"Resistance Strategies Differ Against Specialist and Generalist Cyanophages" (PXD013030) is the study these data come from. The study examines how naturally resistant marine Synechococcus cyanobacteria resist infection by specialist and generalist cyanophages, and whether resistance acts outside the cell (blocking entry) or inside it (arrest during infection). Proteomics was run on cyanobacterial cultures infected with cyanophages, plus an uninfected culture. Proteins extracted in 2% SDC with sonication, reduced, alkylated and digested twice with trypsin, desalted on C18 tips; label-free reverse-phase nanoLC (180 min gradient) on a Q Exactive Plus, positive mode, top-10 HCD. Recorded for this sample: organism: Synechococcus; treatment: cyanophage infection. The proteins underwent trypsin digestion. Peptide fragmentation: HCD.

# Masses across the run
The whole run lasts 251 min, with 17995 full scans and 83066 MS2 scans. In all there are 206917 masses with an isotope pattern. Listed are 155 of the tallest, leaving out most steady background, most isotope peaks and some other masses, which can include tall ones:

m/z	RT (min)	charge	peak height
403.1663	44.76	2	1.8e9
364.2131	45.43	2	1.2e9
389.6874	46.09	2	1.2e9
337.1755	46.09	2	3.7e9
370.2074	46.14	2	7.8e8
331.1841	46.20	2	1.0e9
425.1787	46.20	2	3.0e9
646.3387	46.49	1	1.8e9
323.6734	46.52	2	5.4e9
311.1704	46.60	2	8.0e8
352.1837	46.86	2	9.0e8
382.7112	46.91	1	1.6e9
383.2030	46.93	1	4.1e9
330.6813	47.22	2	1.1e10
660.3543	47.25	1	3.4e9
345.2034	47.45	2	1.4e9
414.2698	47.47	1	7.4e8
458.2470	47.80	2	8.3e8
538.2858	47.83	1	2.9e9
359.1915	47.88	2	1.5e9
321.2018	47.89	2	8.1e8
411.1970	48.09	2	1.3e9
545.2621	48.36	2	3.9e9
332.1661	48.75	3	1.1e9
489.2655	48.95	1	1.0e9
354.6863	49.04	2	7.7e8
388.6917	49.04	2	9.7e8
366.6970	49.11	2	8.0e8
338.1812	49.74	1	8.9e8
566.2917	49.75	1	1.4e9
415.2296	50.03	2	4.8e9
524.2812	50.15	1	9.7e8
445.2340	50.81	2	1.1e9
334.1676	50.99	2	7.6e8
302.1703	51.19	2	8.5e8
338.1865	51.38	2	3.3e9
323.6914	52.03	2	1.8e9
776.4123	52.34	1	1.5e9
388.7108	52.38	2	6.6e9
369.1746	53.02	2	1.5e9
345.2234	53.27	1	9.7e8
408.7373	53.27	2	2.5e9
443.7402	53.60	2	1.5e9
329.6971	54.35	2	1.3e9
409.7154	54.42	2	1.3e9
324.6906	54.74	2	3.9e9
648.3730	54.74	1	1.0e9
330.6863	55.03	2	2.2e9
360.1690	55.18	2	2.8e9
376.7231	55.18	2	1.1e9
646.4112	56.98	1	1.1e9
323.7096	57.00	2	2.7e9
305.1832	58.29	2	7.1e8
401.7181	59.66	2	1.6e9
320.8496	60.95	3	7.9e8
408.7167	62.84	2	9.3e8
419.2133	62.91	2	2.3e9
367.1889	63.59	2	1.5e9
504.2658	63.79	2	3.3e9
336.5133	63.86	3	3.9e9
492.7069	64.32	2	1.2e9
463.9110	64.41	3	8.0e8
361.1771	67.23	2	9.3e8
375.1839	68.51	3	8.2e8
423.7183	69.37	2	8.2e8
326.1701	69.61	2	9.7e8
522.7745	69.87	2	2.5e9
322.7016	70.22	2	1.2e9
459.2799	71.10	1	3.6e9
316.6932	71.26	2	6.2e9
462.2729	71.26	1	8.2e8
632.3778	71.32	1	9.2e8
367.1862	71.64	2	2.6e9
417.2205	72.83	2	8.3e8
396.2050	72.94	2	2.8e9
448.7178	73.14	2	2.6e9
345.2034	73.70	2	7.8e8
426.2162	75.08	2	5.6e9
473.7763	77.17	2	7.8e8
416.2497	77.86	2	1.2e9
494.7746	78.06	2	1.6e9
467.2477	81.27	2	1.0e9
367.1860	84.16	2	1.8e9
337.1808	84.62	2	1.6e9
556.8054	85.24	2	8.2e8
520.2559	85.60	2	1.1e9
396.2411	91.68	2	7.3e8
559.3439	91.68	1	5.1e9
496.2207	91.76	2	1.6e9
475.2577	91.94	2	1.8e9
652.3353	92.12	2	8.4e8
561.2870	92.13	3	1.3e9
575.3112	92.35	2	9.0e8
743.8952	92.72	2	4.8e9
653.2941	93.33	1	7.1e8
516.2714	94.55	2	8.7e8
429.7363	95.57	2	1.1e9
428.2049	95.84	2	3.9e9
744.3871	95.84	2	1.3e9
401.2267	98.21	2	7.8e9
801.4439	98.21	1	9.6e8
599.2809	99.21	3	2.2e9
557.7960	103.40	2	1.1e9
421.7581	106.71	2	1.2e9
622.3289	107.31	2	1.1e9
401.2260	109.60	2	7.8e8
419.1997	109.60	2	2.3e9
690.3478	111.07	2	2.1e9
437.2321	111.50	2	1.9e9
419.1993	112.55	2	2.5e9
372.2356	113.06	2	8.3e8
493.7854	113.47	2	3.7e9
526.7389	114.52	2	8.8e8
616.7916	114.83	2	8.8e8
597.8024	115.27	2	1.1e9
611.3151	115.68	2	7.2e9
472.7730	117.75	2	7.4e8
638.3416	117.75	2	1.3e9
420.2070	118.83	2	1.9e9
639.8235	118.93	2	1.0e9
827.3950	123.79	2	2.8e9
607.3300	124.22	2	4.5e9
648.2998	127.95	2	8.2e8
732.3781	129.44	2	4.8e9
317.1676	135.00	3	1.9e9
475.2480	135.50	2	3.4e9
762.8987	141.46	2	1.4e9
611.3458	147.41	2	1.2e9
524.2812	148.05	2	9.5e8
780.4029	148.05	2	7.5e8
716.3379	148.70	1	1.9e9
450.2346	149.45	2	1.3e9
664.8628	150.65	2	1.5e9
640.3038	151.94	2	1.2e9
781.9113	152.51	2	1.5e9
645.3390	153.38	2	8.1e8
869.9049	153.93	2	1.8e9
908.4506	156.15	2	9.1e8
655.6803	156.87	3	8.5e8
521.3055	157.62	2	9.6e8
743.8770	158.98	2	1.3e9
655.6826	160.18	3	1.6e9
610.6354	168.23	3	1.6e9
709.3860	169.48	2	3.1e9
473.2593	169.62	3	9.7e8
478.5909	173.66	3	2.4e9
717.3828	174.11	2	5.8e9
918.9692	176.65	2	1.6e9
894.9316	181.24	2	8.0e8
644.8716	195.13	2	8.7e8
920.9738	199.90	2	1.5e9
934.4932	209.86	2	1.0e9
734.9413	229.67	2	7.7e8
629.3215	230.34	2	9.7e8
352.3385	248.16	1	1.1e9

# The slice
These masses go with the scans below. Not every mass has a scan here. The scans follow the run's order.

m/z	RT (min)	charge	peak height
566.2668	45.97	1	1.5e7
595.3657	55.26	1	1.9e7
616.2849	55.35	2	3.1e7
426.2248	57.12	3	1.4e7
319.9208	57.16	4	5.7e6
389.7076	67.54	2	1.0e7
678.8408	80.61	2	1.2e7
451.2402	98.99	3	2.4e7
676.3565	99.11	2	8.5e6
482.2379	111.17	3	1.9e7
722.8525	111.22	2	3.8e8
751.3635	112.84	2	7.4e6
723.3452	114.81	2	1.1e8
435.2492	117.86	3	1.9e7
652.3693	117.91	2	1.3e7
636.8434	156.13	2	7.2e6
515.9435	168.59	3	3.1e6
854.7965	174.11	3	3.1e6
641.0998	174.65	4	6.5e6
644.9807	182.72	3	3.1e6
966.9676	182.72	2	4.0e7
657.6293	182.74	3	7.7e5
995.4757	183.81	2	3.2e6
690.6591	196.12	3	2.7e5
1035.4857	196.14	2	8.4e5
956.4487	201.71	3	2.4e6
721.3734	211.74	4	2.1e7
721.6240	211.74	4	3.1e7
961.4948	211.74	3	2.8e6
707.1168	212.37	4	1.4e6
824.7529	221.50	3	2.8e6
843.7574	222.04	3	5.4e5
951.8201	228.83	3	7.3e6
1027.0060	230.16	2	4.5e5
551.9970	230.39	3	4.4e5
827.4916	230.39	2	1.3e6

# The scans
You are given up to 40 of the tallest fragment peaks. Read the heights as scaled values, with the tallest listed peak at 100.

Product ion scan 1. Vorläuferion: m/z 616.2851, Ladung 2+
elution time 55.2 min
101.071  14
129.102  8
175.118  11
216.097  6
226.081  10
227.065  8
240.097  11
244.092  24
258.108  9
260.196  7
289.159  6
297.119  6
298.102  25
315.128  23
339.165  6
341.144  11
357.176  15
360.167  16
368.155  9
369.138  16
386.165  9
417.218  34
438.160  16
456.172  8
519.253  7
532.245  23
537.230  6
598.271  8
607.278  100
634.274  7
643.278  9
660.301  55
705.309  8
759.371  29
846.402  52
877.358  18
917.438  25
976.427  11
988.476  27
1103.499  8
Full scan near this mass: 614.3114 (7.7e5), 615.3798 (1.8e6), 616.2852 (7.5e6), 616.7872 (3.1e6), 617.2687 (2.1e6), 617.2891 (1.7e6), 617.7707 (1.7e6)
ID: unidentified

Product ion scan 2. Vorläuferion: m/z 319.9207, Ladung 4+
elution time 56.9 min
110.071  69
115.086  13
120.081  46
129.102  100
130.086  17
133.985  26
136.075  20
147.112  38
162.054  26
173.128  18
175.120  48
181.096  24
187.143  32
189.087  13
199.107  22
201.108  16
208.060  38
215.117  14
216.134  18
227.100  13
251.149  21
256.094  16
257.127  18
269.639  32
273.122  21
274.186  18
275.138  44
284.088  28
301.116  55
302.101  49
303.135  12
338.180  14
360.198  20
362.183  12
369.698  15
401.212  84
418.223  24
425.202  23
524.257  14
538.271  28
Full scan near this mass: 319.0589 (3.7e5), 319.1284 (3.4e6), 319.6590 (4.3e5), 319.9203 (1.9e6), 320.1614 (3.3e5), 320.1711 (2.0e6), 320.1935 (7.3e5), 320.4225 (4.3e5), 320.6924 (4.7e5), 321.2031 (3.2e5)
ID: SKPEPSIHPER
Certainty: firm
Peaks accounted for: 110.071 = imm. H | 175.120 = y1 | 199.107 = b2-NH3 | 201.108 = y3++ | 216.134 = b2 | 269.639 = y4++ | 338.180 = SIH internal | 369.698 = y6++ | 401.212 = y3 | 418.223 = y7++ | 425.202 = b4-NH3 | 538.271 = y4

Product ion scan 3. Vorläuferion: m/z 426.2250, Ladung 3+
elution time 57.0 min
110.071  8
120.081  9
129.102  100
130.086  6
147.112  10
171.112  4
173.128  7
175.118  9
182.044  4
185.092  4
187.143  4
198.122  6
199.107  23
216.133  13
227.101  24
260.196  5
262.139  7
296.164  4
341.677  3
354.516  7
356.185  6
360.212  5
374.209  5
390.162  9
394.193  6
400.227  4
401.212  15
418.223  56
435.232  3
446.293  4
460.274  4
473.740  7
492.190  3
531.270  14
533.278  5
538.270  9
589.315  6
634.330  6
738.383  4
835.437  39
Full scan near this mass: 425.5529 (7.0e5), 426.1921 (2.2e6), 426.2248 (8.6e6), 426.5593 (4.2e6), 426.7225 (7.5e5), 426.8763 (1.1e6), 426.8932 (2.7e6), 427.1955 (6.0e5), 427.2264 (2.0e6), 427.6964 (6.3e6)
Same neutral mass as scan 2, at another charge and at about the same time. The peaks in common include that scan's b2, y1, y3, y4 and y7++.
ID: SKPEPSIHPER
Certainty: firm
Peaks accounted for: 110.071 = imm. H | 175.118 = y1 | 185.092 = PS internal | 198.122 = b2-H2O | 199.107 = b2-NH3 | 216.133 = b2 | 227.101 = PE internal | 354.516 = y9+++ | 401.212 = y3 | 418.223 = y7++ | 435.232 = PSIH internal | 473.740 = y8-H2O++ | 531.270 = y9++ | 538.270 = y4 | 634.330 = y5-NH3 | 738.383 = y6 | 835.437 = y7

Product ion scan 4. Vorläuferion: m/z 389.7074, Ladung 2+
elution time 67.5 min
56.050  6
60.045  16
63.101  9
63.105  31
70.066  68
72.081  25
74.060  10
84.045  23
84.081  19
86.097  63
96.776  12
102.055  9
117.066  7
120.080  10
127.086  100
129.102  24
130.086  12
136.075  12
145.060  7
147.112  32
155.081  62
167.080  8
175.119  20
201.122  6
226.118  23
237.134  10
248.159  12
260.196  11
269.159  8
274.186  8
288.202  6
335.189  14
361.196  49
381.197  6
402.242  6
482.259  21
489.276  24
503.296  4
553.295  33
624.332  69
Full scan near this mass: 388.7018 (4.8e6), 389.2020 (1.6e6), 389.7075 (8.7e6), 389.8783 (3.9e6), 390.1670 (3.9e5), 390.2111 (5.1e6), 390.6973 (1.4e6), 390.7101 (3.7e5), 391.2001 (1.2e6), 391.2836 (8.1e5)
ID: GPAAFSTK
Certainty: firm
Peaks accounted for: 60.045 = imm. S | 70.066 = imm. P | 74.060 = imm. T | 84.081 = imm. K-NH3 | 120.080 = imm. F | 127.086 = a2 | 129.102 = y1-H2O | 130.086 = y1-NH3 | 147.112 = y1 | 155.081 = b2 | 226.118 = b3 | 248.159 = y2 | 335.189 = y3 | 361.196 = y7++ | 381.197 = precursor-NH3++ | 482.259 = y4 | 553.295 = y5 | 624.332 = y6

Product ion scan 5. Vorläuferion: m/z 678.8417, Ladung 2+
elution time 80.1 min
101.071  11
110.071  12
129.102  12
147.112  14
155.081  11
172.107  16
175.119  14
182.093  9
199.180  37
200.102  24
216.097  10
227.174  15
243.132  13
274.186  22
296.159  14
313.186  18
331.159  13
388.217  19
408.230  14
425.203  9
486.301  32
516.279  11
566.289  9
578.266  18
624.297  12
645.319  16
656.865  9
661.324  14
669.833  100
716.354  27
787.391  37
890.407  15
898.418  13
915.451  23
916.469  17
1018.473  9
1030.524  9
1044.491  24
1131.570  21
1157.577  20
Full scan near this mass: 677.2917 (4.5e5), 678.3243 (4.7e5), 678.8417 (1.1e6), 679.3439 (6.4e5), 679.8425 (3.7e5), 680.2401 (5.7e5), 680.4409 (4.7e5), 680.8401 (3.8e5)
ID: QALEQAAEQGPSK
Certainty: firm
Peaks accounted for: 101.071 = a1 | 129.102 = y1-H2O | 147.112 = y1 | 155.081 = GP internal | 172.107 = a2 | 182.093 = b2-H2O | 200.102 = b2 | 243.132 = LE internal | 296.159 = b3-NH3 | 313.186 = b3 | 388.217 = y4 | 425.203 = b4-NH3 | 516.279 = y5 | 624.297 = b6-NH3 | 645.319 = y6 | 669.833 = precursor-H2O++ | 716.354 = y7 | 787.391 = y8 | 898.418 = y9-NH3 | 915.451 = y9 | 1044.491 = y10 | 1157.577 = y11

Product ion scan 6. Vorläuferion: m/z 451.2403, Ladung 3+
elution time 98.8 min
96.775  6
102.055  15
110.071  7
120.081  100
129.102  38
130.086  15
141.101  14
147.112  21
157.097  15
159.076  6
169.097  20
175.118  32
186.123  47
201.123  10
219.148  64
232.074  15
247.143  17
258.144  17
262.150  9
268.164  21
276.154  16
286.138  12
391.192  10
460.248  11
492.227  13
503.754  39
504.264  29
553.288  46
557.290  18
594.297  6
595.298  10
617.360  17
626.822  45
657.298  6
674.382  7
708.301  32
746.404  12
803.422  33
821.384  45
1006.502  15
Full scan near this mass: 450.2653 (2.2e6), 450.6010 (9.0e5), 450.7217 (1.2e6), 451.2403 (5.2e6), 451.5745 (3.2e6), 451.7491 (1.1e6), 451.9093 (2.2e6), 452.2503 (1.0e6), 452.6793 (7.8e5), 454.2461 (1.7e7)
ID: VFVK[Carbamidomethyl]ISESEEK
Certainty: good
Peaks accounted for: 102.055 = imm. E | 120.081 = imm. F | 129.102 = y1-H2O | 130.086 = y1-NH3 | 147.112 = y1 | 201.123 = IS internal | 219.148 = a2 | 247.143 = b2 | 258.144 = y2-H2O | 276.154 = y2 | 492.227 = y4 | 503.754 = y8++ | 553.288 = y9++ | 594.297 = b10-H2O++ | 626.822 = y10++ | 708.301 = y6 | 821.384 = y7 | 1006.502 = y8

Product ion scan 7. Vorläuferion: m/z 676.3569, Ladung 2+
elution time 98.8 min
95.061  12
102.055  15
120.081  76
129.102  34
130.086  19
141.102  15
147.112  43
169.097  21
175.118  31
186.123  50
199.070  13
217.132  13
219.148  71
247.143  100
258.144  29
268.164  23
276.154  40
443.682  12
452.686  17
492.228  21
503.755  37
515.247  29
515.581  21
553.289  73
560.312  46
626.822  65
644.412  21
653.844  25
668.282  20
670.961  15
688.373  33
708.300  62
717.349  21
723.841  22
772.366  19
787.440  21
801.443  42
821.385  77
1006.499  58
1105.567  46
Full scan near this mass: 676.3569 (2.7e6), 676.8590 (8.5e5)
The same neutral mass as scan 6, in a different charge state and at about the same time. Recurring here: that scan's y2, y4, y6, y7, y8, y8++, y9++ and y10++.
ID: VFVK[Carbamidomethyl]ISESEEK
Certainty: good
Peaks accounted for: 102.055 = imm. E | 120.081 = imm. F | 129.102 = y1-H2O | 130.086 = y1-NH3 | 147.112 = y1 | 219.148 = a2 | 247.143 = b2 | 258.144 = y2-H2O | 276.154 = y2 | 492.228 = y4 | 503.755 = y8++ | 553.289 = y9++ | 626.822 = y10++ | 644.412 = b5 | 708.300 = y6 | 821.385 = y7 | 1006.499 = y8 | 1105.567 = y9

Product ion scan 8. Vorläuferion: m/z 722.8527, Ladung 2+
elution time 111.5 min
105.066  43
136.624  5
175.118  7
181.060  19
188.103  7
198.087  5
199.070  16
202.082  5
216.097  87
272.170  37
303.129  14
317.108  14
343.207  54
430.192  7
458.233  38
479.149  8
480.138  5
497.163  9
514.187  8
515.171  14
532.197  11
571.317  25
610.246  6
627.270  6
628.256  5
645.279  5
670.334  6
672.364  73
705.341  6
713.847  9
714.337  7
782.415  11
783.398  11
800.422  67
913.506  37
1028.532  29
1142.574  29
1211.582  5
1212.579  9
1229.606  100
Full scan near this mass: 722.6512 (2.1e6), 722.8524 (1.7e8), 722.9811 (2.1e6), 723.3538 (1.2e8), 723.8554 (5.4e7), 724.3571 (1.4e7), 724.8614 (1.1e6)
ID: SQSNDLQTLDAPR
Certainty: firm
Peaks accounted for: 175.118 = y1 | 188.103 = a2 | 198.087 = b2-H2O | 199.070 = b2-NH3 | 202.082 = SN internal | 216.097 = b2 | 272.170 = y2 | 303.129 = b3 | 317.108 = SND internal | 343.207 = y3 | 430.192 = SNDL internal | 458.233 = y4 | 514.187 = b5-H2O | 515.171 = b5-NH3 | 532.197 = b5 | 571.317 = y5 | 627.270 = b6-H2O | 628.256 = b6-NH3 | 645.279 = b6 | 670.334 = y12-H2O++ | 672.364 = y6 | 713.847 = precursor-H2O++ | 714.337 = precursor-NH3++ | 782.415 = y7-H2O | 783.398 = y7-NH3 | 800.422 = y7 | 913.506 = y8 | 1028.532 = y9 | 1142.574 = y10 | 1212.579 = y11-NH3 | 1229.606 = y11

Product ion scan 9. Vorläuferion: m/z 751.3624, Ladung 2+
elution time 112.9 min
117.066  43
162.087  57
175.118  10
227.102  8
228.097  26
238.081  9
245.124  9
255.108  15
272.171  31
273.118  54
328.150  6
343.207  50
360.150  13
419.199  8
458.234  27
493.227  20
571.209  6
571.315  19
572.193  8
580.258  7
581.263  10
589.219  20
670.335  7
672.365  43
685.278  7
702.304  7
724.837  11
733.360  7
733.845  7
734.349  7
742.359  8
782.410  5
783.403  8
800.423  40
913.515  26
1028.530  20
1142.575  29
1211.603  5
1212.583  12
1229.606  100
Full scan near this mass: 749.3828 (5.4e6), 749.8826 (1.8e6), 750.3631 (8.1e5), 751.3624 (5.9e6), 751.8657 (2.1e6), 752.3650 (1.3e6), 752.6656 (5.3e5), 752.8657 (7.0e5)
Relative to scan 8, the neutral mass is about 57.02 Da heavier. Recurring here: scan 8's y3, y4, y5, y6, y7, y9, y10 and y11. Shifted by that mass: that scan's b2 to 273.118, b3 to 360.150, b5 to 589.219, b6 to 702.304.
ID: [Carbamidomethyl]-SQSNDLQTLDAPR
Certainty: tentative
Peaks accounted for: 117.066 = a1 | 175.118 = y1 | 245.124 = a2 | 255.108 = b2-H2O | 272.171 = y2 | 273.118 = b2 | 343.207 = y3 | 360.150 = b3 | 458.234 = y4 | 571.209 = b5-H2O | 571.315 = y5 | 572.193 = b5-NH3 | 589.219 = b5 | 670.335 = y12-H2O++ | 672.365 = y6 | 685.278 = b6-NH3 | 702.304 = b6 | 742.359 = precursor-H2O++ | 782.410 = y7-H2O | 783.403 = y7-NH3 | 800.423 = y7 | 1028.530 = y9 | 1142.575 = y10 | 1211.603 = y11-H2O | 1212.583 = y11-NH3 | 1229.606 = y11

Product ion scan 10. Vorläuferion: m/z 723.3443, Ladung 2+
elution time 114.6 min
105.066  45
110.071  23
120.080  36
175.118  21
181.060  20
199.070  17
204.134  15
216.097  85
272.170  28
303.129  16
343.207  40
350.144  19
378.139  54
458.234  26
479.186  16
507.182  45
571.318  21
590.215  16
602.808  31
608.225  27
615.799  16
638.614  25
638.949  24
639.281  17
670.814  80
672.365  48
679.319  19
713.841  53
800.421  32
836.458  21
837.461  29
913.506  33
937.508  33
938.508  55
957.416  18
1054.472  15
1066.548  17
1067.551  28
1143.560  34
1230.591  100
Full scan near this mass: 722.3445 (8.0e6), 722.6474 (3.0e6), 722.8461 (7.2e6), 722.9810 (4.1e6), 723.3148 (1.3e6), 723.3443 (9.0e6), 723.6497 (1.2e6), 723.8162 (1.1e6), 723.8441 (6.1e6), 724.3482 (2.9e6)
Compared with scan 8, the neutral mass is about 0.98 Da heavier. Recurring here: that scan's y1, y2, y3, y4, y5, y6, y7 and y8. Moved by the same mass: scan 8's y10 to 1143.560, y11 to 1230.591.
ID: SQSN[Deamidated]DLQTLDAPR
Certainty: firm
Peaks accounted for: 175.118 = y1 | 199.070 = b2-NH3 | 216.097 = b2 | 272.170 = y2 | 303.129 = b3 | 343.207 = y3 | 458.234 = y4 | 571.318 = y5 | 615.799 = y11++ | 672.365 = y6 | 800.421 = y7 | 913.506 = y8 | 1143.560 = y10 | 1230.591 = y11

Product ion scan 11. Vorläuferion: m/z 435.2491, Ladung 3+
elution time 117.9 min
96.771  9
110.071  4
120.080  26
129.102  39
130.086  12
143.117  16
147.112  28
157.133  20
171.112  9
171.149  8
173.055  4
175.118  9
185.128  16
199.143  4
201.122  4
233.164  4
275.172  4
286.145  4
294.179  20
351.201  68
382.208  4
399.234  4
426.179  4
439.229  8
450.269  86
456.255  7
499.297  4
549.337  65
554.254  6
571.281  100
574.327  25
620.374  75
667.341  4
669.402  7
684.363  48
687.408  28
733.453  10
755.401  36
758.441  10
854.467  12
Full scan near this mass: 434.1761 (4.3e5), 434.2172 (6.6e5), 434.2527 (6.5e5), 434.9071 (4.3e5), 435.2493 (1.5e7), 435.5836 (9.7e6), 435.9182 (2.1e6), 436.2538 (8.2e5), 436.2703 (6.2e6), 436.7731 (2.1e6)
ID: KAAQGDIAVVGFK
Certainty: firm
Peaks accounted for: 120.080 = imm. F | 129.102 = y1-H2O | 130.086 = y1-NH3 | 143.117 = AV-CO internal | 147.112 = y1 | 157.133 = IA-CO internal | 171.112 = AV internal | 171.149 = VV-CO internal | 173.055 = GD internal | 185.128 = IA internal | 199.143 = VV internal | 275.172 = y5++ | 286.145 = b6++ | 294.179 = y2 | 351.201 = y3 | 382.208 = b4-NH3 | 399.234 = b4 | 439.229 = b5-NH3 | 450.269 = y4 | 456.255 = b5 | 549.337 = y5 | 554.254 = b6-NH3 | 571.281 = b6 | 620.374 = y6 | 667.341 = b7-NH3 | 684.363 = b7 | 733.453 = y7 | 755.401 = b8 | 854.467 = b9

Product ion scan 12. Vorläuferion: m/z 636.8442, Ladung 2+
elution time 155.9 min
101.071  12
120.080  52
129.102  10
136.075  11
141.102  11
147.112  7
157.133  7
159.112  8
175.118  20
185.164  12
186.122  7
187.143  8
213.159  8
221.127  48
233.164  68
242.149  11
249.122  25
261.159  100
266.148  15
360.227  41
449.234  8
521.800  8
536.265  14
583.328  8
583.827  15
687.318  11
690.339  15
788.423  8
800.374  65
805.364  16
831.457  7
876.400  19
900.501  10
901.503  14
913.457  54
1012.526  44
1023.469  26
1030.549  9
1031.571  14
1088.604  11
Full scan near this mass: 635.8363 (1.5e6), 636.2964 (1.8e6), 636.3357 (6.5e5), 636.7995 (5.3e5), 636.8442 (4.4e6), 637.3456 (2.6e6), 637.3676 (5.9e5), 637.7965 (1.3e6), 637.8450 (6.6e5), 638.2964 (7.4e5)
ID: LFVLYTSGSTGK
Certainty: firm
Peaks accounted for: 120.080 = imm. F | 129.102 = y1-H2O | 136.075 = imm. Y | 147.112 = y1 | 185.164 = VL-CO internal | 186.122 = y2-H2O | 213.159 = VL internal | 233.164 = a2 | 261.159 = b2 | 360.227 = b3 | 449.234 = y5 | 536.265 = y6 | 800.374 = y8 | 913.457 = y9 | 1012.526 = y10

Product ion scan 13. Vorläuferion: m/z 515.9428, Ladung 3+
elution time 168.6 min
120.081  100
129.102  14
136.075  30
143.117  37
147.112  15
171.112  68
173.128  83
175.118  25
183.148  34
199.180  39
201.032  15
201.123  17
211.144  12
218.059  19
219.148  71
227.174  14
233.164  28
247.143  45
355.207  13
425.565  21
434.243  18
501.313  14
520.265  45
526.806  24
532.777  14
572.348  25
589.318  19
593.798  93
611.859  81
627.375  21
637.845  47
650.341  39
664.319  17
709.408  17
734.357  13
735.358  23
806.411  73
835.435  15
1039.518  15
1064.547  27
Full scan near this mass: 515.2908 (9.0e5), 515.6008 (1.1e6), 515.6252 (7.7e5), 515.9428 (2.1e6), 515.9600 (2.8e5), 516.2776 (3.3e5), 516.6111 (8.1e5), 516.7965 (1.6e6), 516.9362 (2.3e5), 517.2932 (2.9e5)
ID: VFIFGDGTHALAAAR
Certainty: firm
Peaks accounted for: 120.081 = imm. F | 175.118 = y1 | 219.148 = a2 | 247.143 = b2 | 355.207 = y7++ | 434.243 = y9++ | 501.313 = y5 | 520.265 = y11++ | 572.348 = y6 | 593.798 = y12++ | 650.341 = y13++ | 709.408 = y7 | 1039.518 = y11

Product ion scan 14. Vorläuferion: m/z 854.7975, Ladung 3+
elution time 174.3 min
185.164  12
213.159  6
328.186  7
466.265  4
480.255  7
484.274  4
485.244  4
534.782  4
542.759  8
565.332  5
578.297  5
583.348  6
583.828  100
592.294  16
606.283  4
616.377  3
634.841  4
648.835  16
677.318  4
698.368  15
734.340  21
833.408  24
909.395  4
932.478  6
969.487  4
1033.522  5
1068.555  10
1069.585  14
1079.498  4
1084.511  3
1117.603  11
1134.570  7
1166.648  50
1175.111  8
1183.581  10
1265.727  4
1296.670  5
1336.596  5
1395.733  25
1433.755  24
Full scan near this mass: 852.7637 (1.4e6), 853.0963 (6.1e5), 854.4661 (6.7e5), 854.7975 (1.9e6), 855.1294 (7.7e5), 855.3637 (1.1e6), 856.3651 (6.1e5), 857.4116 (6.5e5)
ID: LVDPEGQHAHVLVPPDQLSLAIGR via the M+1 peak
Certainty: good
Peaks accounted for: 185.164 = a2 | 213.159 = b2 | 328.186 = b3 | 542.759 = b10++ | 583.828 = y11++ | 592.294 = b11++ | 616.377 = y6 | 648.835 = b12++ | 698.368 = b13++ | 1084.511 = b10 | 1117.603 = y21++ | 1166.648 = y11 | 1175.111 = y22++ | 1183.581 = b11 | 1265.727 = y12 | 1296.670 = b12 | 1395.733 = b13

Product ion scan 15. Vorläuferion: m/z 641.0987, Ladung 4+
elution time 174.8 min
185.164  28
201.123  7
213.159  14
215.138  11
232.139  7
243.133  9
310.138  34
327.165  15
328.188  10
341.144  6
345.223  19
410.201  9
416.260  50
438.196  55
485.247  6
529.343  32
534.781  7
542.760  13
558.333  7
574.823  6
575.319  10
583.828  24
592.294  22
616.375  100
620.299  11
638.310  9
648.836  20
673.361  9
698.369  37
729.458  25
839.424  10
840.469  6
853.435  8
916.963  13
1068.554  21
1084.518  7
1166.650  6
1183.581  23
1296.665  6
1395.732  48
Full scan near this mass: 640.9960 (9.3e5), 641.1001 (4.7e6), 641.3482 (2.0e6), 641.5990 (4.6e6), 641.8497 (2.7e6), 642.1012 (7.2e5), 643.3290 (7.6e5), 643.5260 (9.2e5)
ID: LVDPEGQHAHVLVPPDQLSLAIGR
Certainty: firm
Peaks accounted for: 185.164 = a2 | 201.123 = LS internal | 213.159 = b2 | 232.139 = y2 | 310.138 = PPD internal | 328.188 = b3 | 341.144 = PDQ internal | 345.223 = y3 | 416.260 = y4 | 438.196 = PPDQ internal | 529.343 = y5 | 542.760 = b10++ | 574.823 = y11-H2O++ | 575.319 = y11-NH3++ | 583.828 = y11++ | 592.294 = b11++ | 616.375 = y6 | 638.310 = PPDQLS internal | 648.836 = b12++ | 698.369 = b13++ | 729.458 = y7 | 916.963 = b17++ | 1084.518 = b10 | 1166.650 = y11 | 1183.581 = b11 | 1296.665 = b12 | 1395.732 = b13

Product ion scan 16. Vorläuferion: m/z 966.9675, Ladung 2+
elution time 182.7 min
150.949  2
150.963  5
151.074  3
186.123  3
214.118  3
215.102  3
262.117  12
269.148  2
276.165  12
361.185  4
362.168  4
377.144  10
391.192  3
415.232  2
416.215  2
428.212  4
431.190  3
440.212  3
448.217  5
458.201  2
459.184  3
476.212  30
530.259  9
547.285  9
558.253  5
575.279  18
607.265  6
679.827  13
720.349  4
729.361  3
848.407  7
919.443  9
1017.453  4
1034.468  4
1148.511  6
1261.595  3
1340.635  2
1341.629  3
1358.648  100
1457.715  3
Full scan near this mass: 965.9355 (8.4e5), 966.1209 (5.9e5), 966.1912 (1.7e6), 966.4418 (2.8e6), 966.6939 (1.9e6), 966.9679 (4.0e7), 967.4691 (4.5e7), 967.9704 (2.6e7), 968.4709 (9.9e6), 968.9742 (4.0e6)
ID: VDFNVPLNDAGAITDDTR
Certainty: firm
Peaks accounted for: 186.123 = NV-CO internal | 214.118 = NV internal | 215.102 = b2 | 262.117 = FN internal | 276.165 = y2 | 361.185 = FNV internal | 362.168 = b3 | 377.144 = DFN internal | 391.192 = y3 | 440.212 = PLND internal | 448.217 = a4 | 458.201 = b4-H2O | 459.184 = b4-NH3 | 476.212 = b4 | 547.285 = a5 | 558.253 = b5-NH3 | 575.279 = b5 | 607.265 = y5 | 679.827 = y13++ | 720.349 = y6 | 729.361 = y14++ | 848.407 = y8 | 919.443 = y9 | 1034.468 = y10 | 1148.511 = y11 | 1261.595 = y12 | 1340.635 = y13-H2O | 1341.629 = y13-NH3 | 1358.648 = y13 | 1457.715 = y14

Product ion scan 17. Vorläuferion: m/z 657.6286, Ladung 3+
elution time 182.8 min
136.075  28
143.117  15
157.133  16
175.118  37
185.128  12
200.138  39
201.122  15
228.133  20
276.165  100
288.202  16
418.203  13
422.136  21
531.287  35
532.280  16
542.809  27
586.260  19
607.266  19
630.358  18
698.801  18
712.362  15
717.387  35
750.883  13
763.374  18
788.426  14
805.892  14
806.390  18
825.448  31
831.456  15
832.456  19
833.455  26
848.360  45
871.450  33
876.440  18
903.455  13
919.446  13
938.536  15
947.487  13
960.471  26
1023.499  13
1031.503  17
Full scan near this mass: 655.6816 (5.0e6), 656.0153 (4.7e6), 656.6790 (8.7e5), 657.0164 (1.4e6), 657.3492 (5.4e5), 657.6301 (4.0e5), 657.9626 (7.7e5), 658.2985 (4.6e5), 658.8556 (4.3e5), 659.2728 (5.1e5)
ID: VDFNVPLNDAGAITDDTR and a calcium ion in place of two protons (+37.947 Da), position not fixed by the fragments
Certainty: tentative
Peaks accounted for: 175.118 = y1 | 276.165 = y2 | 586.260 = y16+++ | 607.266 = y5 | 698.801 = y13++ | 919.446 = y9

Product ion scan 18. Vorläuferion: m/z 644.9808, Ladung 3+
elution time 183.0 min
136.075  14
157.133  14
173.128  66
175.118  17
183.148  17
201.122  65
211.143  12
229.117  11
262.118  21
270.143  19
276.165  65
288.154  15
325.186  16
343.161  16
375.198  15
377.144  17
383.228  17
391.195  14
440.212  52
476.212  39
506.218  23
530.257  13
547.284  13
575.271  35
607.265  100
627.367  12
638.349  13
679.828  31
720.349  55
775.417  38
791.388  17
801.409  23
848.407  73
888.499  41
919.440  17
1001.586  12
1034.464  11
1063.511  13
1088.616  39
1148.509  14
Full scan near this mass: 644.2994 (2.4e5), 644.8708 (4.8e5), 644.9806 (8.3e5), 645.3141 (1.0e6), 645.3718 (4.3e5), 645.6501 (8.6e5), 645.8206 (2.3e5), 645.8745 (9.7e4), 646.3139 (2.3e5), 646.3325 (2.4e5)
The same neutral mass as scan 16, in a different charge state and at about the same time. The peaks in common include that scan's y3, y5, y6, y8, y9, y10, y11 and y13++.
ID: VDFNVPLNDAGAITDDTR
Certainty: firm
Peaks accounted for: 175.118 = y1 | 183.148 = PL-CO internal | 211.143 = PL internal | 262.118 = FN internal | 276.165 = y2 | 325.186 = PLN internal | 343.161 = LND internal | 377.144 = DFN internal | 391.195 = y3 | 440.212 = PLND internal | 476.212 = b4 | 506.218 = y4 | 607.265 = y5 | 679.828 = y13++ | 720.349 = y6 | 791.388 = y7 | 848.407 = y8 | 919.440 = y9 | 1034.464 = y10 | 1148.509 = y11

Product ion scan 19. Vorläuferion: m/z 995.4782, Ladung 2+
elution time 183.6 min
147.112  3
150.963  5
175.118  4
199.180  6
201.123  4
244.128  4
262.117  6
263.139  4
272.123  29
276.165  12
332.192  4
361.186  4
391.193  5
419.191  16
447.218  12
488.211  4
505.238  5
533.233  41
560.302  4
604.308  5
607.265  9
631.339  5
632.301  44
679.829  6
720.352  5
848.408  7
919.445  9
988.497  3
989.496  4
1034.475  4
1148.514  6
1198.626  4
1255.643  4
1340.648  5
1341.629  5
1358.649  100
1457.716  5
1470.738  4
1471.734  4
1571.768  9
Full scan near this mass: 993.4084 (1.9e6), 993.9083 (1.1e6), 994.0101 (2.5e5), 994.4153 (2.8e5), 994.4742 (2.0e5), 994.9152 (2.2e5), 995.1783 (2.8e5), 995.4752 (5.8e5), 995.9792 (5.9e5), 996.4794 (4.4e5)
Compared with scan 18, the neutral mass is about 57.02 Da heavier. The peaks in common include that scan's y3, y5, y6, y8, y9, y10, y11 and y13++. Shifted by that mass: that scan's b4 to 533.233.
ID: [Carbamidomethyl]-VDFNVPLNDAGAITDDTR
Certainty: fair
Peaks accounted for: 175.118 = y1 | 244.128 = a2 | 262.117 = FN internal | 272.123 = b2 | 276.165 = y2 | 361.186 = FNV internal | 391.193 = y3 | 419.191 = b3 | 488.211 = y4-H2O | 505.238 = a4 | 533.233 = b4 | 604.308 = a5 | 607.265 = y5 | 632.301 = b5 | 679.829 = y13++ | 720.352 = y6 | 848.408 = y8 | 919.445 = y9 | 1034.475 = y10 | 1148.514 = y11 | 1340.648 = y13-H2O | 1341.629 = y13-NH3 | 1358.649 = y13 | 1457.716 = y14 | 1571.768 = y15

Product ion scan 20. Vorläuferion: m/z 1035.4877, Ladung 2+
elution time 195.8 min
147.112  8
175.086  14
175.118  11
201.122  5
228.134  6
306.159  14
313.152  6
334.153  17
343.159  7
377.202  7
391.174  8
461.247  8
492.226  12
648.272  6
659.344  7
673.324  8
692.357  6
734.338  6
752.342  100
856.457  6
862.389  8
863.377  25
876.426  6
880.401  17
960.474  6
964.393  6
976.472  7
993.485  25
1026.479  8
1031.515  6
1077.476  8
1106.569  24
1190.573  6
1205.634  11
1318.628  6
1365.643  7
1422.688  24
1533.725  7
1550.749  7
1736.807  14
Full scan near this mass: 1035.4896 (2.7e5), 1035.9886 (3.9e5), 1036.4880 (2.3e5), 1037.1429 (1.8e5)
ID: FWADQGC[Carbamidomethyl]VLLQPYDTEK
Certainty: firm
Peaks accounted for: 147.112 = y1 | 306.159 = a2 | 334.153 = b2 | 377.202 = y3 | 492.226 = y4 | 648.272 = b5 | 734.338 = y6-H2O | 752.342 = y6 | 862.389 = y7-H2O | 863.377 = y7-NH3 | 880.401 = y7 | 964.393 = b8 | 993.485 = y8 | 1026.479 = precursor-H2O++ | 1077.476 = b9 | 1106.569 = y9 | 1205.634 = y10 | 1318.628 = b11 | 1422.688 = y12 | 1533.725 = y13-NH3 | 1550.749 = y13 | 1736.807 = y15

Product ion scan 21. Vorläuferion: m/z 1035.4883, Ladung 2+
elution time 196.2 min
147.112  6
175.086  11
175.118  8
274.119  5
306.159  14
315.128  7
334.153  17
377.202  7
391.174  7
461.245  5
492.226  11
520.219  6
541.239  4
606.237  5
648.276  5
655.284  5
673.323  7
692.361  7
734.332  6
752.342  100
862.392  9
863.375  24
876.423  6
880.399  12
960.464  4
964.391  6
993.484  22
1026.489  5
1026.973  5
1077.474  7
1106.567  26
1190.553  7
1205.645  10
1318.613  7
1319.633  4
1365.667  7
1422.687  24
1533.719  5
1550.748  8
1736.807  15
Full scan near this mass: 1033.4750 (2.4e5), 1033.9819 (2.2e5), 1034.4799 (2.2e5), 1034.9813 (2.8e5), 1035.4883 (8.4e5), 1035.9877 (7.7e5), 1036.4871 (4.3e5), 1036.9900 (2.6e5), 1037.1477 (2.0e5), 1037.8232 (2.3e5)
Same precursor as scan 20 and at about the same time. The peaks in common include that scan's y6, y7, y8, y9, y10, y12, y13 and y15.
ID: FWADQGC[Carbamidomethyl]VLLQPYDTEK
Certainty: firm
Peaks accounted for: 147.112 = y1 | 306.159 = a2 | 315.128 = ADQ internal | 334.153 = b2 | 377.202 = y3 | 492.226 = y4 | 520.219 = b4 | 606.237 = PYDTE internal | 648.276 = b5 | 655.284 = y5 | 734.332 = y6-H2O | 752.342 = y6 | 862.392 = y7-H2O | 863.375 = y7-NH3 | 880.399 = y7 | 964.391 = b8 | 993.484 = y8 | 1026.973 = precursor-NH3++ | 1077.474 = b9 | 1106.567 = y9 | 1190.553 = b10 | 1205.645 = y10 | 1318.613 = b11 | 1365.667 = y11 | 1422.687 = y12 | 1533.719 = y13-NH3 | 1550.748 = y13 | 1736.807 = y15

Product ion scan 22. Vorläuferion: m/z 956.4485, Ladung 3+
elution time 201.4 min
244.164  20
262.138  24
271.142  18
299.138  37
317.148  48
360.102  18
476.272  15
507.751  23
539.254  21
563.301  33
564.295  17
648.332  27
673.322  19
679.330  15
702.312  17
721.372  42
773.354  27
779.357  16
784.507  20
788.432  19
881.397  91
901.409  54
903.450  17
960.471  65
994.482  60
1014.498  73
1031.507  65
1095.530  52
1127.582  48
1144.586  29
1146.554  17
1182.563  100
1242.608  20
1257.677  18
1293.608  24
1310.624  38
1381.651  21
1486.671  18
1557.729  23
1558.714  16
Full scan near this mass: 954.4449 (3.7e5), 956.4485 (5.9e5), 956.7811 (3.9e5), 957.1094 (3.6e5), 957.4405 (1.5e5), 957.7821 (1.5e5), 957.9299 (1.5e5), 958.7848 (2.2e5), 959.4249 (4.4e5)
ID: SNSHIYAQLIDDEAQSTLC[Carbamidomethyl]SASTLDK
Certainty: firm
Peaks accounted for: 262.138 = y2 | 360.102 = DDE internal | 476.272 = y4 | 507.751 = b9++ | 539.254 = b5 | 563.301 = y5 | 564.295 = b10++ | 679.330 = b12++ | 702.312 = b6 | 721.372 = y7 | 773.354 = b7 | 779.357 = b14++ | 881.397 = y8 | 901.409 = b8 | 994.482 = y9 | 1014.498 = b9 | 1095.530 = y10 | 1127.582 = b10 | 1182.563 = y11 | 1242.608 = b11 | 1293.608 = y12-NH3 | 1310.624 = y12 | 1381.651 = y13 | 1486.671 = b13 | 1557.729 = b14

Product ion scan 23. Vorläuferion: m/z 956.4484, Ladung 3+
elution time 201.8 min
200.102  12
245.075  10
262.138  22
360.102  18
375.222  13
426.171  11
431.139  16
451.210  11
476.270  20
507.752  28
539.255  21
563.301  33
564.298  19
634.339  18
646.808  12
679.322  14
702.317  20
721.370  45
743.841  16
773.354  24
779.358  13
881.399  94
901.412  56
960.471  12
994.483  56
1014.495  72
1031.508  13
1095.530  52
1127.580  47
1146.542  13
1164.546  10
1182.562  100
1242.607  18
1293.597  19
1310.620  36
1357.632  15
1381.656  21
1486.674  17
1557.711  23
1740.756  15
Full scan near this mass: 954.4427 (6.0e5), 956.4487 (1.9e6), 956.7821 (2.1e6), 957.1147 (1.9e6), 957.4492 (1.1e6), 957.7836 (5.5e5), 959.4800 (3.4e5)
The same precursor as scan 22 and at about the same time. Recurring here: that scan's y5, y7, y8, y9, y10, y11, y12 and y13.
ID: SNSHIYAQLIDDEAQSTLC[Carbamidomethyl]SASTLDK
Certainty: firm
Peaks accounted for: 200.102 = AQ internal | 245.075 = DE internal | 262.138 = y2 | 360.102 = DDE internal | 375.222 = y3 | 426.171 = b4 | 431.139 = DDEA internal | 451.210 = b8++ | 476.270 = y4 | 507.752 = b9++ | 539.255 = b5 | 563.301 = y5 | 564.298 = b10++ | 634.339 = y6 | 646.808 = y12-H2O++ | 679.322 = b12++ | 702.317 = b6 | 721.370 = y7 | 743.841 = b13++ | 773.354 = b7 | 779.358 = b14++ | 881.399 = y8 | 901.412 = b8 | 994.483 = y9 | 1014.495 = b9 | 1095.530 = y10 | 1127.580 = b10 | 1164.546 = y11-H2O | 1182.562 = y11 | 1242.607 = b11 | 1293.597 = y12-NH3 | 1310.620 = y12 | 1357.632 = b12 | 1381.656 = y13 | 1486.674 = b13 | 1557.711 = b14 | 1740.756 = y16

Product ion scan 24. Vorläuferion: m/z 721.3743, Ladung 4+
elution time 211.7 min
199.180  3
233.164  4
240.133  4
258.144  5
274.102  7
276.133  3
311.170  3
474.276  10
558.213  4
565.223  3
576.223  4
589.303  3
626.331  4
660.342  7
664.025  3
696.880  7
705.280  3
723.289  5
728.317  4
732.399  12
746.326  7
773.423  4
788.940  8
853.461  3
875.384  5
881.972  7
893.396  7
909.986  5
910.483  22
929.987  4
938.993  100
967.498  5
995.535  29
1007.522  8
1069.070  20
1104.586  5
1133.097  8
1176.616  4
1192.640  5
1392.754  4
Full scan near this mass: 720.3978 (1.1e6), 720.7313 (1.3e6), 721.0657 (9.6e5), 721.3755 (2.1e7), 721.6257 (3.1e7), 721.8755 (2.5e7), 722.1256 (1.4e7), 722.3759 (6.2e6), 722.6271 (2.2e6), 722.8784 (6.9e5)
ID: AVSADSSGAFIGGGELASLK[Carbamidomethyl]SFIADGNKR
Certainty: good
Peaks accounted for: 240.133 = b3-H2O | 258.144 = b3 | 274.102 = SAD internal | 276.133 = GAF internal | 311.170 = b4-H2O | 474.276 = y4 | 589.303 = y5 | 626.331 = y18+++ | 660.342 = y6 | 664.025 = y19+++ | 696.880 = y12++ | 728.317 = b9-H2O | 732.399 = y13++ | 746.326 = b9 | 773.423 = y7 | 788.940 = y14++ | 853.461 = y15++ | 875.384 = b10-H2O | 881.972 = y16++ | 893.396 = b10 | 910.483 = y17++ | 929.987 = y18-H2O++ | 938.993 = y18++ | 995.535 = y19++ | 1007.522 = y9 | 1069.070 = y20++ | 1104.586 = y21++ | 1133.097 = y22++ | 1176.616 = y23++ | 1192.640 = y10 | 1392.754 = y12

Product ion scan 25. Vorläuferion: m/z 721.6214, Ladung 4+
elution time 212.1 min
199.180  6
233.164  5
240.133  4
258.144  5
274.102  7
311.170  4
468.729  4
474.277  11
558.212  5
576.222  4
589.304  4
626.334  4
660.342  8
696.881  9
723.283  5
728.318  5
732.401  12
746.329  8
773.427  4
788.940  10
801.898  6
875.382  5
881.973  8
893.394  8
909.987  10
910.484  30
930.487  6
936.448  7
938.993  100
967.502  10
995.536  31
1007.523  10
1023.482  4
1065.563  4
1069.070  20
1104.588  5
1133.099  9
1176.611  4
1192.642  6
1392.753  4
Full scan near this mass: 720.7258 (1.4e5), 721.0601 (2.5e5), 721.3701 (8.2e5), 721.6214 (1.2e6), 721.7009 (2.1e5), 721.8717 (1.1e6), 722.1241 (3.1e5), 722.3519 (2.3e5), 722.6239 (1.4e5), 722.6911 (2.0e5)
ID: not identified

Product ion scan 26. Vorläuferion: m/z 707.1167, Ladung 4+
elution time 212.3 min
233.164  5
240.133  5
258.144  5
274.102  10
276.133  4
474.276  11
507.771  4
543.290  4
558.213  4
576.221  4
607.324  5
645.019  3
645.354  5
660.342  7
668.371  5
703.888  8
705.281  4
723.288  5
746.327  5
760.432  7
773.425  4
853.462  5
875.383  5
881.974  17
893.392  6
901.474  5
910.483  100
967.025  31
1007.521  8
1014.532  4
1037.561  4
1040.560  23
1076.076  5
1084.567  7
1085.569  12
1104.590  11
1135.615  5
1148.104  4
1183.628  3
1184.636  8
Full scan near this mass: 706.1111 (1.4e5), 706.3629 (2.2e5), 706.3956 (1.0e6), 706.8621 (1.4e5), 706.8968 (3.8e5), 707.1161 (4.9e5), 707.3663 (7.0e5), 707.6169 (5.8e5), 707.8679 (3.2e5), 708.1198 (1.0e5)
Relative to scan 24, the neutral mass is about 57.03 Da lighter. Shared peaks include that scan's b3, b9, b10, y4, y6, y7 and y9. Moved by the same mass, divided by the ion's charge: that scan's y10 to 1135.615, y12++ to 668.371, y13++ to 703.888, y14++ to 760.432, y16++ to 853.462.
ID: AVSADSSGAFIGGGELASLKSFIADGNKR
Certainty: firm
Peaks accounted for: 240.133 = b3-H2O | 258.144 = b3 | 274.102 = SAD internal | 276.133 = GAF internal | 474.276 = y4 | 607.324 = y18+++ | 645.019 = y19+++ | 645.354 = y19+++ 13C | 660.342 = y6 | 668.371 = y12++ | 703.888 = y13++ | 746.327 = b9 | 760.432 = y14++ | 773.425 = y7 | 853.462 = y16++ | 875.383 = b10-H2O | 881.974 = y17++ | 893.392 = b10 | 901.474 = y18-H2O++ | 910.483 = y18++ | 967.025 = y19++ | 1007.521 = y9 | 1040.560 = y20++ | 1076.076 = y21++ | 1104.590 = y22++ | 1135.615 = y10 | 1148.104 = y23++

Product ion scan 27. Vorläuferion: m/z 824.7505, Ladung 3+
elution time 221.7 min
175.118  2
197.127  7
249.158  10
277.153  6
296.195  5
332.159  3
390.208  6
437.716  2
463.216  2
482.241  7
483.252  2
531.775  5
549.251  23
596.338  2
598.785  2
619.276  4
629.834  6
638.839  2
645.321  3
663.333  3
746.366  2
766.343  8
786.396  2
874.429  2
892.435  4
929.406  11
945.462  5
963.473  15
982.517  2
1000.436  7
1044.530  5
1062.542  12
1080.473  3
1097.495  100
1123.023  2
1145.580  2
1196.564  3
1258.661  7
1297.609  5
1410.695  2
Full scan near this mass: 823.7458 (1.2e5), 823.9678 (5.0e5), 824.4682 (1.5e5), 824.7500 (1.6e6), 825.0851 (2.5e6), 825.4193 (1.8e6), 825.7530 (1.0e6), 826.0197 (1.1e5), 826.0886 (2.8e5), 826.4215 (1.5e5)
ID: YLGETVTQAVITVPAYFNDSQR
Certainty: firm
Peaks accounted for: 175.118 = y1 | 197.127 = VP internal | 249.158 = a2 | 277.153 = b2 | 332.159 = PAY internal | 390.208 = y3 | 463.216 = b4 | 549.251 = y9++ | 598.785 = y10++ | 619.276 = y5 | 645.321 = b6-H2O | 663.333 = b6 | 746.366 = b7-H2O | 766.343 = y6 | 874.429 = b8-H2O | 892.435 = b8 | 929.406 = y7 | 945.462 = b9-H2O | 963.473 = b9 | 1000.436 = y8 | 1044.530 = b10-H2O | 1062.542 = b10 | 1080.473 = y9-NH3 | 1097.495 = y9 | 1196.564 = y10 | 1258.661 = b12-H2O | 1297.609 = y11 | 1410.695 = y12

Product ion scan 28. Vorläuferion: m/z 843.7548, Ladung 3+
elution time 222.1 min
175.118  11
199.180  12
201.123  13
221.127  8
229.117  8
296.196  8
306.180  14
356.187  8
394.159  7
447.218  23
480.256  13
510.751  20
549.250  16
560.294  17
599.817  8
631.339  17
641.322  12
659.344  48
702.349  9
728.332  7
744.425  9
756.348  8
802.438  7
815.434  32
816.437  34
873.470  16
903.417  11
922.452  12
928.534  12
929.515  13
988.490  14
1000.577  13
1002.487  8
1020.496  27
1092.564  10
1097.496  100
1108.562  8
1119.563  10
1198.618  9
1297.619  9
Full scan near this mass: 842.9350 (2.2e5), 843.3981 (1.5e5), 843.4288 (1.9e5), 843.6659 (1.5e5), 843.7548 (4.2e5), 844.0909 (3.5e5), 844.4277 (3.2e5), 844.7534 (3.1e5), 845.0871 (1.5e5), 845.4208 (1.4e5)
ID: [Carbamidomethyl]-YLGETVTQAVITVPAYFNDSQR
Certainty: speculative
Next best: YLGE[Carbamidomethyl]TVTQAVITVPAYFNDSQR (speculative)
Peaks accounted for under the best match: 175.118 = y1 | 306.180 = a2 | 549.250 = y9++ | 702.349 = b6-H2O | 1002.487 = b9-H2O | 1020.496 = b9 | 1097.496 = y9 | 1119.563 = b10 | 1297.619 = y11

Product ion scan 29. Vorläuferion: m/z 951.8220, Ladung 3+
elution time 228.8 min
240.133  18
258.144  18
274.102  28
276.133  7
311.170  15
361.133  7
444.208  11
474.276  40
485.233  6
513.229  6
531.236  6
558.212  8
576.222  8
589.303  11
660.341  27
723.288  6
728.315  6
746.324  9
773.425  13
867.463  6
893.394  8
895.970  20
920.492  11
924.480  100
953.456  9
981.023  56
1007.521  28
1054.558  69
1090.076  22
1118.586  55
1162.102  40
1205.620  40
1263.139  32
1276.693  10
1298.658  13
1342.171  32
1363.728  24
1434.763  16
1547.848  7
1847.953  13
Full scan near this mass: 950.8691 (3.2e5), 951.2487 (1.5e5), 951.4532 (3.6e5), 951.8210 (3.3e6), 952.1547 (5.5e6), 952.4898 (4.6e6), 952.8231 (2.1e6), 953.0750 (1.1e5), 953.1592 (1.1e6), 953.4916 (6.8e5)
Compared with scan 26, this peptide measures about 28.01 Da heavier. Recurring here: scan 26's b3, b9, b10, y4, y6, y7 and y9. Moved by the same mass, divided by the ion's charge: scan 26's y16++ to 867.463, y17++ to 895.970, y18++ to 924.480, y19++ to 981.023, y20++ to 1054.558.
ID: AVSADSSGAFIGGGELASLK[Formyl]SFIADGNKR
Certainty: fair
Next best: AVSADSSGAFIGGGELAS[Formyl]LKSFIADGNKR (speculative)
Peaks accounted for under the best match: 240.133 = b3-H2O | 258.144 = b3 | 274.102 = SAD internal | 276.133 = GAF internal | 311.170 = b4-H2O | 361.133 = SADS internal | 444.208 = b5 | 474.276 = y4 | 513.229 = b6-H2O | 531.236 = b6 | 589.303 = y5 | 660.341 = y6 | 728.315 = b9-H2O | 746.324 = b9 | 773.425 = y7 | 867.463 = y16++ | 893.394 = b10 | 895.970 = y17++ | 920.492 = y8 | 924.480 = y18++ | 981.023 = y19++ | 1007.521 = y9 | 1054.558 = y20++ | 1090.076 = y21++ | 1118.586 = y22++ | 1162.102 = y23++ | 1205.620 = y24++ | 1263.139 = y25++ | 1276.693 = y11 | 1298.658 = y26++ | 1342.171 = y27++ | 1363.728 = y12 | 1434.763 = y13 | 1547.848 = y14 | 1847.953 = y18

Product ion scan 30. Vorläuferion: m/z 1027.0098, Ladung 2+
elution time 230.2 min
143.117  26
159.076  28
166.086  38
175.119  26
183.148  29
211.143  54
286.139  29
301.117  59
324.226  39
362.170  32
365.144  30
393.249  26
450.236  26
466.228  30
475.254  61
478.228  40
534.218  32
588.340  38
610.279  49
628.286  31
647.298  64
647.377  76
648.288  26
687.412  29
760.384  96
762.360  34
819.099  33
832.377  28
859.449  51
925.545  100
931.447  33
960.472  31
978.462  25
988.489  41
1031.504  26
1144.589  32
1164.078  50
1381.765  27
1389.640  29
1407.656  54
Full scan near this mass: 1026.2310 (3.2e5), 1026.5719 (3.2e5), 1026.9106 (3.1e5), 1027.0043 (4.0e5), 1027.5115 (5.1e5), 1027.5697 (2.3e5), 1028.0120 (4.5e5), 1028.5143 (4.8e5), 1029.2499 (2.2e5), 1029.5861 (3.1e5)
ID: GDPTYLIVEGVDAIGSYGIN
Certainty: good
Peaks accounted for: 286.139 = y3-NH3 | 362.170 = PTY internal | 365.144 = GSYG internal | 466.228 = y4 | 475.254 = PTYL internal | 534.218 = b5 | 588.340 = PTYLI internal | 610.279 = y6 | 647.298 = b6 | 760.384 = b7 | 859.449 = b8 | 988.489 = b9 | 1144.589 = b11

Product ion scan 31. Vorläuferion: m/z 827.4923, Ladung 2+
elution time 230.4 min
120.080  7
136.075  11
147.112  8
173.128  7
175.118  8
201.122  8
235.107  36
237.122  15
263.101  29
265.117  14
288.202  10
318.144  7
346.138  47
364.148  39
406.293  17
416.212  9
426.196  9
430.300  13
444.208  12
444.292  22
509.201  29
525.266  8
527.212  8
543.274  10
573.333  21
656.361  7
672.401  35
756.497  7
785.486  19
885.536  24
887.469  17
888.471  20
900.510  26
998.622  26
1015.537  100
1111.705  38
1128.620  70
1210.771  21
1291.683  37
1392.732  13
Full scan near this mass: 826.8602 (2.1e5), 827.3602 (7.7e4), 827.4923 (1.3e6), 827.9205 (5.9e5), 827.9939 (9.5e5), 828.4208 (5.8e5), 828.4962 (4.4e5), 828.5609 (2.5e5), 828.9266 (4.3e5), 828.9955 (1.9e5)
ID: GADSLVLLEQVVALVK
Certainty: good
Peaks accounted for: 147.112 = y1 | 416.212 = a5 | 426.196 = b5-H2O | 430.300 = y4 | 444.208 = b5 | 525.266 = b6-H2O | 543.274 = b6 | 656.361 = b7 | 756.497 = y7 | 885.536 = y8 | 998.622 = y9 | 1111.705 = y10 | 1210.771 = y11
Probably mixed in: DFTYIDDIVEGVLR, charge 2, m/z 827.92; its peaks: 175.118 = y1 | 263.101 = b2 | 288.202 = y2 | 364.148 = b3 | 444.292 = y4 | 527.212 = b4 | 573.333 = y5 | 672.401 = y6 | 785.486 = y7 | 900.510 = y8 | 1015.537 = y9 | 1128.620 = y10 | 1291.683 = y11 | 1392.732 = y12

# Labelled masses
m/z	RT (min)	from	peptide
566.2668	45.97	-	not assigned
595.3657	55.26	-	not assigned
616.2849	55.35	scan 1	not assigned
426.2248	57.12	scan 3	SKPEPSIHPER
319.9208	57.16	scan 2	SKPEPSIHPER
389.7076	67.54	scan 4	GPAAFSTK
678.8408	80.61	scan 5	QALEQAAEQGPSK
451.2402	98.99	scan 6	VFVK[Carbamidomethyl]ISESEEK
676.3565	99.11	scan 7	VFVK[Carbamidomethyl]ISESEEK
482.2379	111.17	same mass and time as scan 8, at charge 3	SQSNDLQTLDAPR
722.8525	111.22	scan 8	SQSNDLQTLDAPR
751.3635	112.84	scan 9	[Carbamidomethyl]-SQSNDLQTLDAPR (uncertain)
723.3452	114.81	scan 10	SQSN[Deamidated]DLQTLDAPR
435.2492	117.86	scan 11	KAAQGDIAVVGFK
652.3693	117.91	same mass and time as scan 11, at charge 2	KAAQGDIAVVGFK
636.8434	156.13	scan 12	LFVLYTSGSTGK
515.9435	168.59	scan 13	VFIFGDGTHALAAAR
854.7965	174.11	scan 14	LVDPEGQHAHVLVPPDQLSLAIGR via the M+1 peak
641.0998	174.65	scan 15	LVDPEGQHAHVLVPPDQLSLAIGR
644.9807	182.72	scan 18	VDFNVPLNDAGAITDDTR
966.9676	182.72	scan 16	VDFNVPLNDAGAITDDTR
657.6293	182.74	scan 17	VDFNVPLNDAGAITDDTR with a calcium ion in place of two protons (+37.947 Da) (unlocalised) (only a guess)
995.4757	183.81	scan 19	[Carbamidomethyl]-VDFNVPLNDAGAITDDTR (uncertain)
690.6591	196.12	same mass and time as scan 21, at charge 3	FWADQGC[Carbamidomethyl]VLLQPYDTEK
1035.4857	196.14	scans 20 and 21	FWADQGC[Carbamidomethyl]VLLQPYDTEK
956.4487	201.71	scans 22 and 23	SNSHIYAQLIDDEAQSTLC[Carbamidomethyl]SASTLDK
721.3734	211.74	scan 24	AVSADSSGAFIGGGELASLK[Carbamidomethyl]SFIADGNKR
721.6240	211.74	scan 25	not assigned
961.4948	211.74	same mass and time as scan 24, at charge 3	AVSADSSGAFIGGGELASLK[Carbamidomethyl]SFIADGNKR
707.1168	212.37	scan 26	AVSADSSGAFIGGGELASLKSFIADGNKR
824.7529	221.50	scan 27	YLGETVTQAVITVPAYFNDSQR
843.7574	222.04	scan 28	[Carbamidomethyl]-YLGETVTQAVITVPAYFNDSQR (only a guess)
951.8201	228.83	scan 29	AVSADSSGAFIGGGELASLK[Formyl]SFIADGNKR (site uncertain)
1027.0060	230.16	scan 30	GDPTYLIVEGVDAIGSYGIN
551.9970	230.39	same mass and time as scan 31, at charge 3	GADSLVLLEQVVALVK
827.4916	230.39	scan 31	GADSLVLLEQVVALVK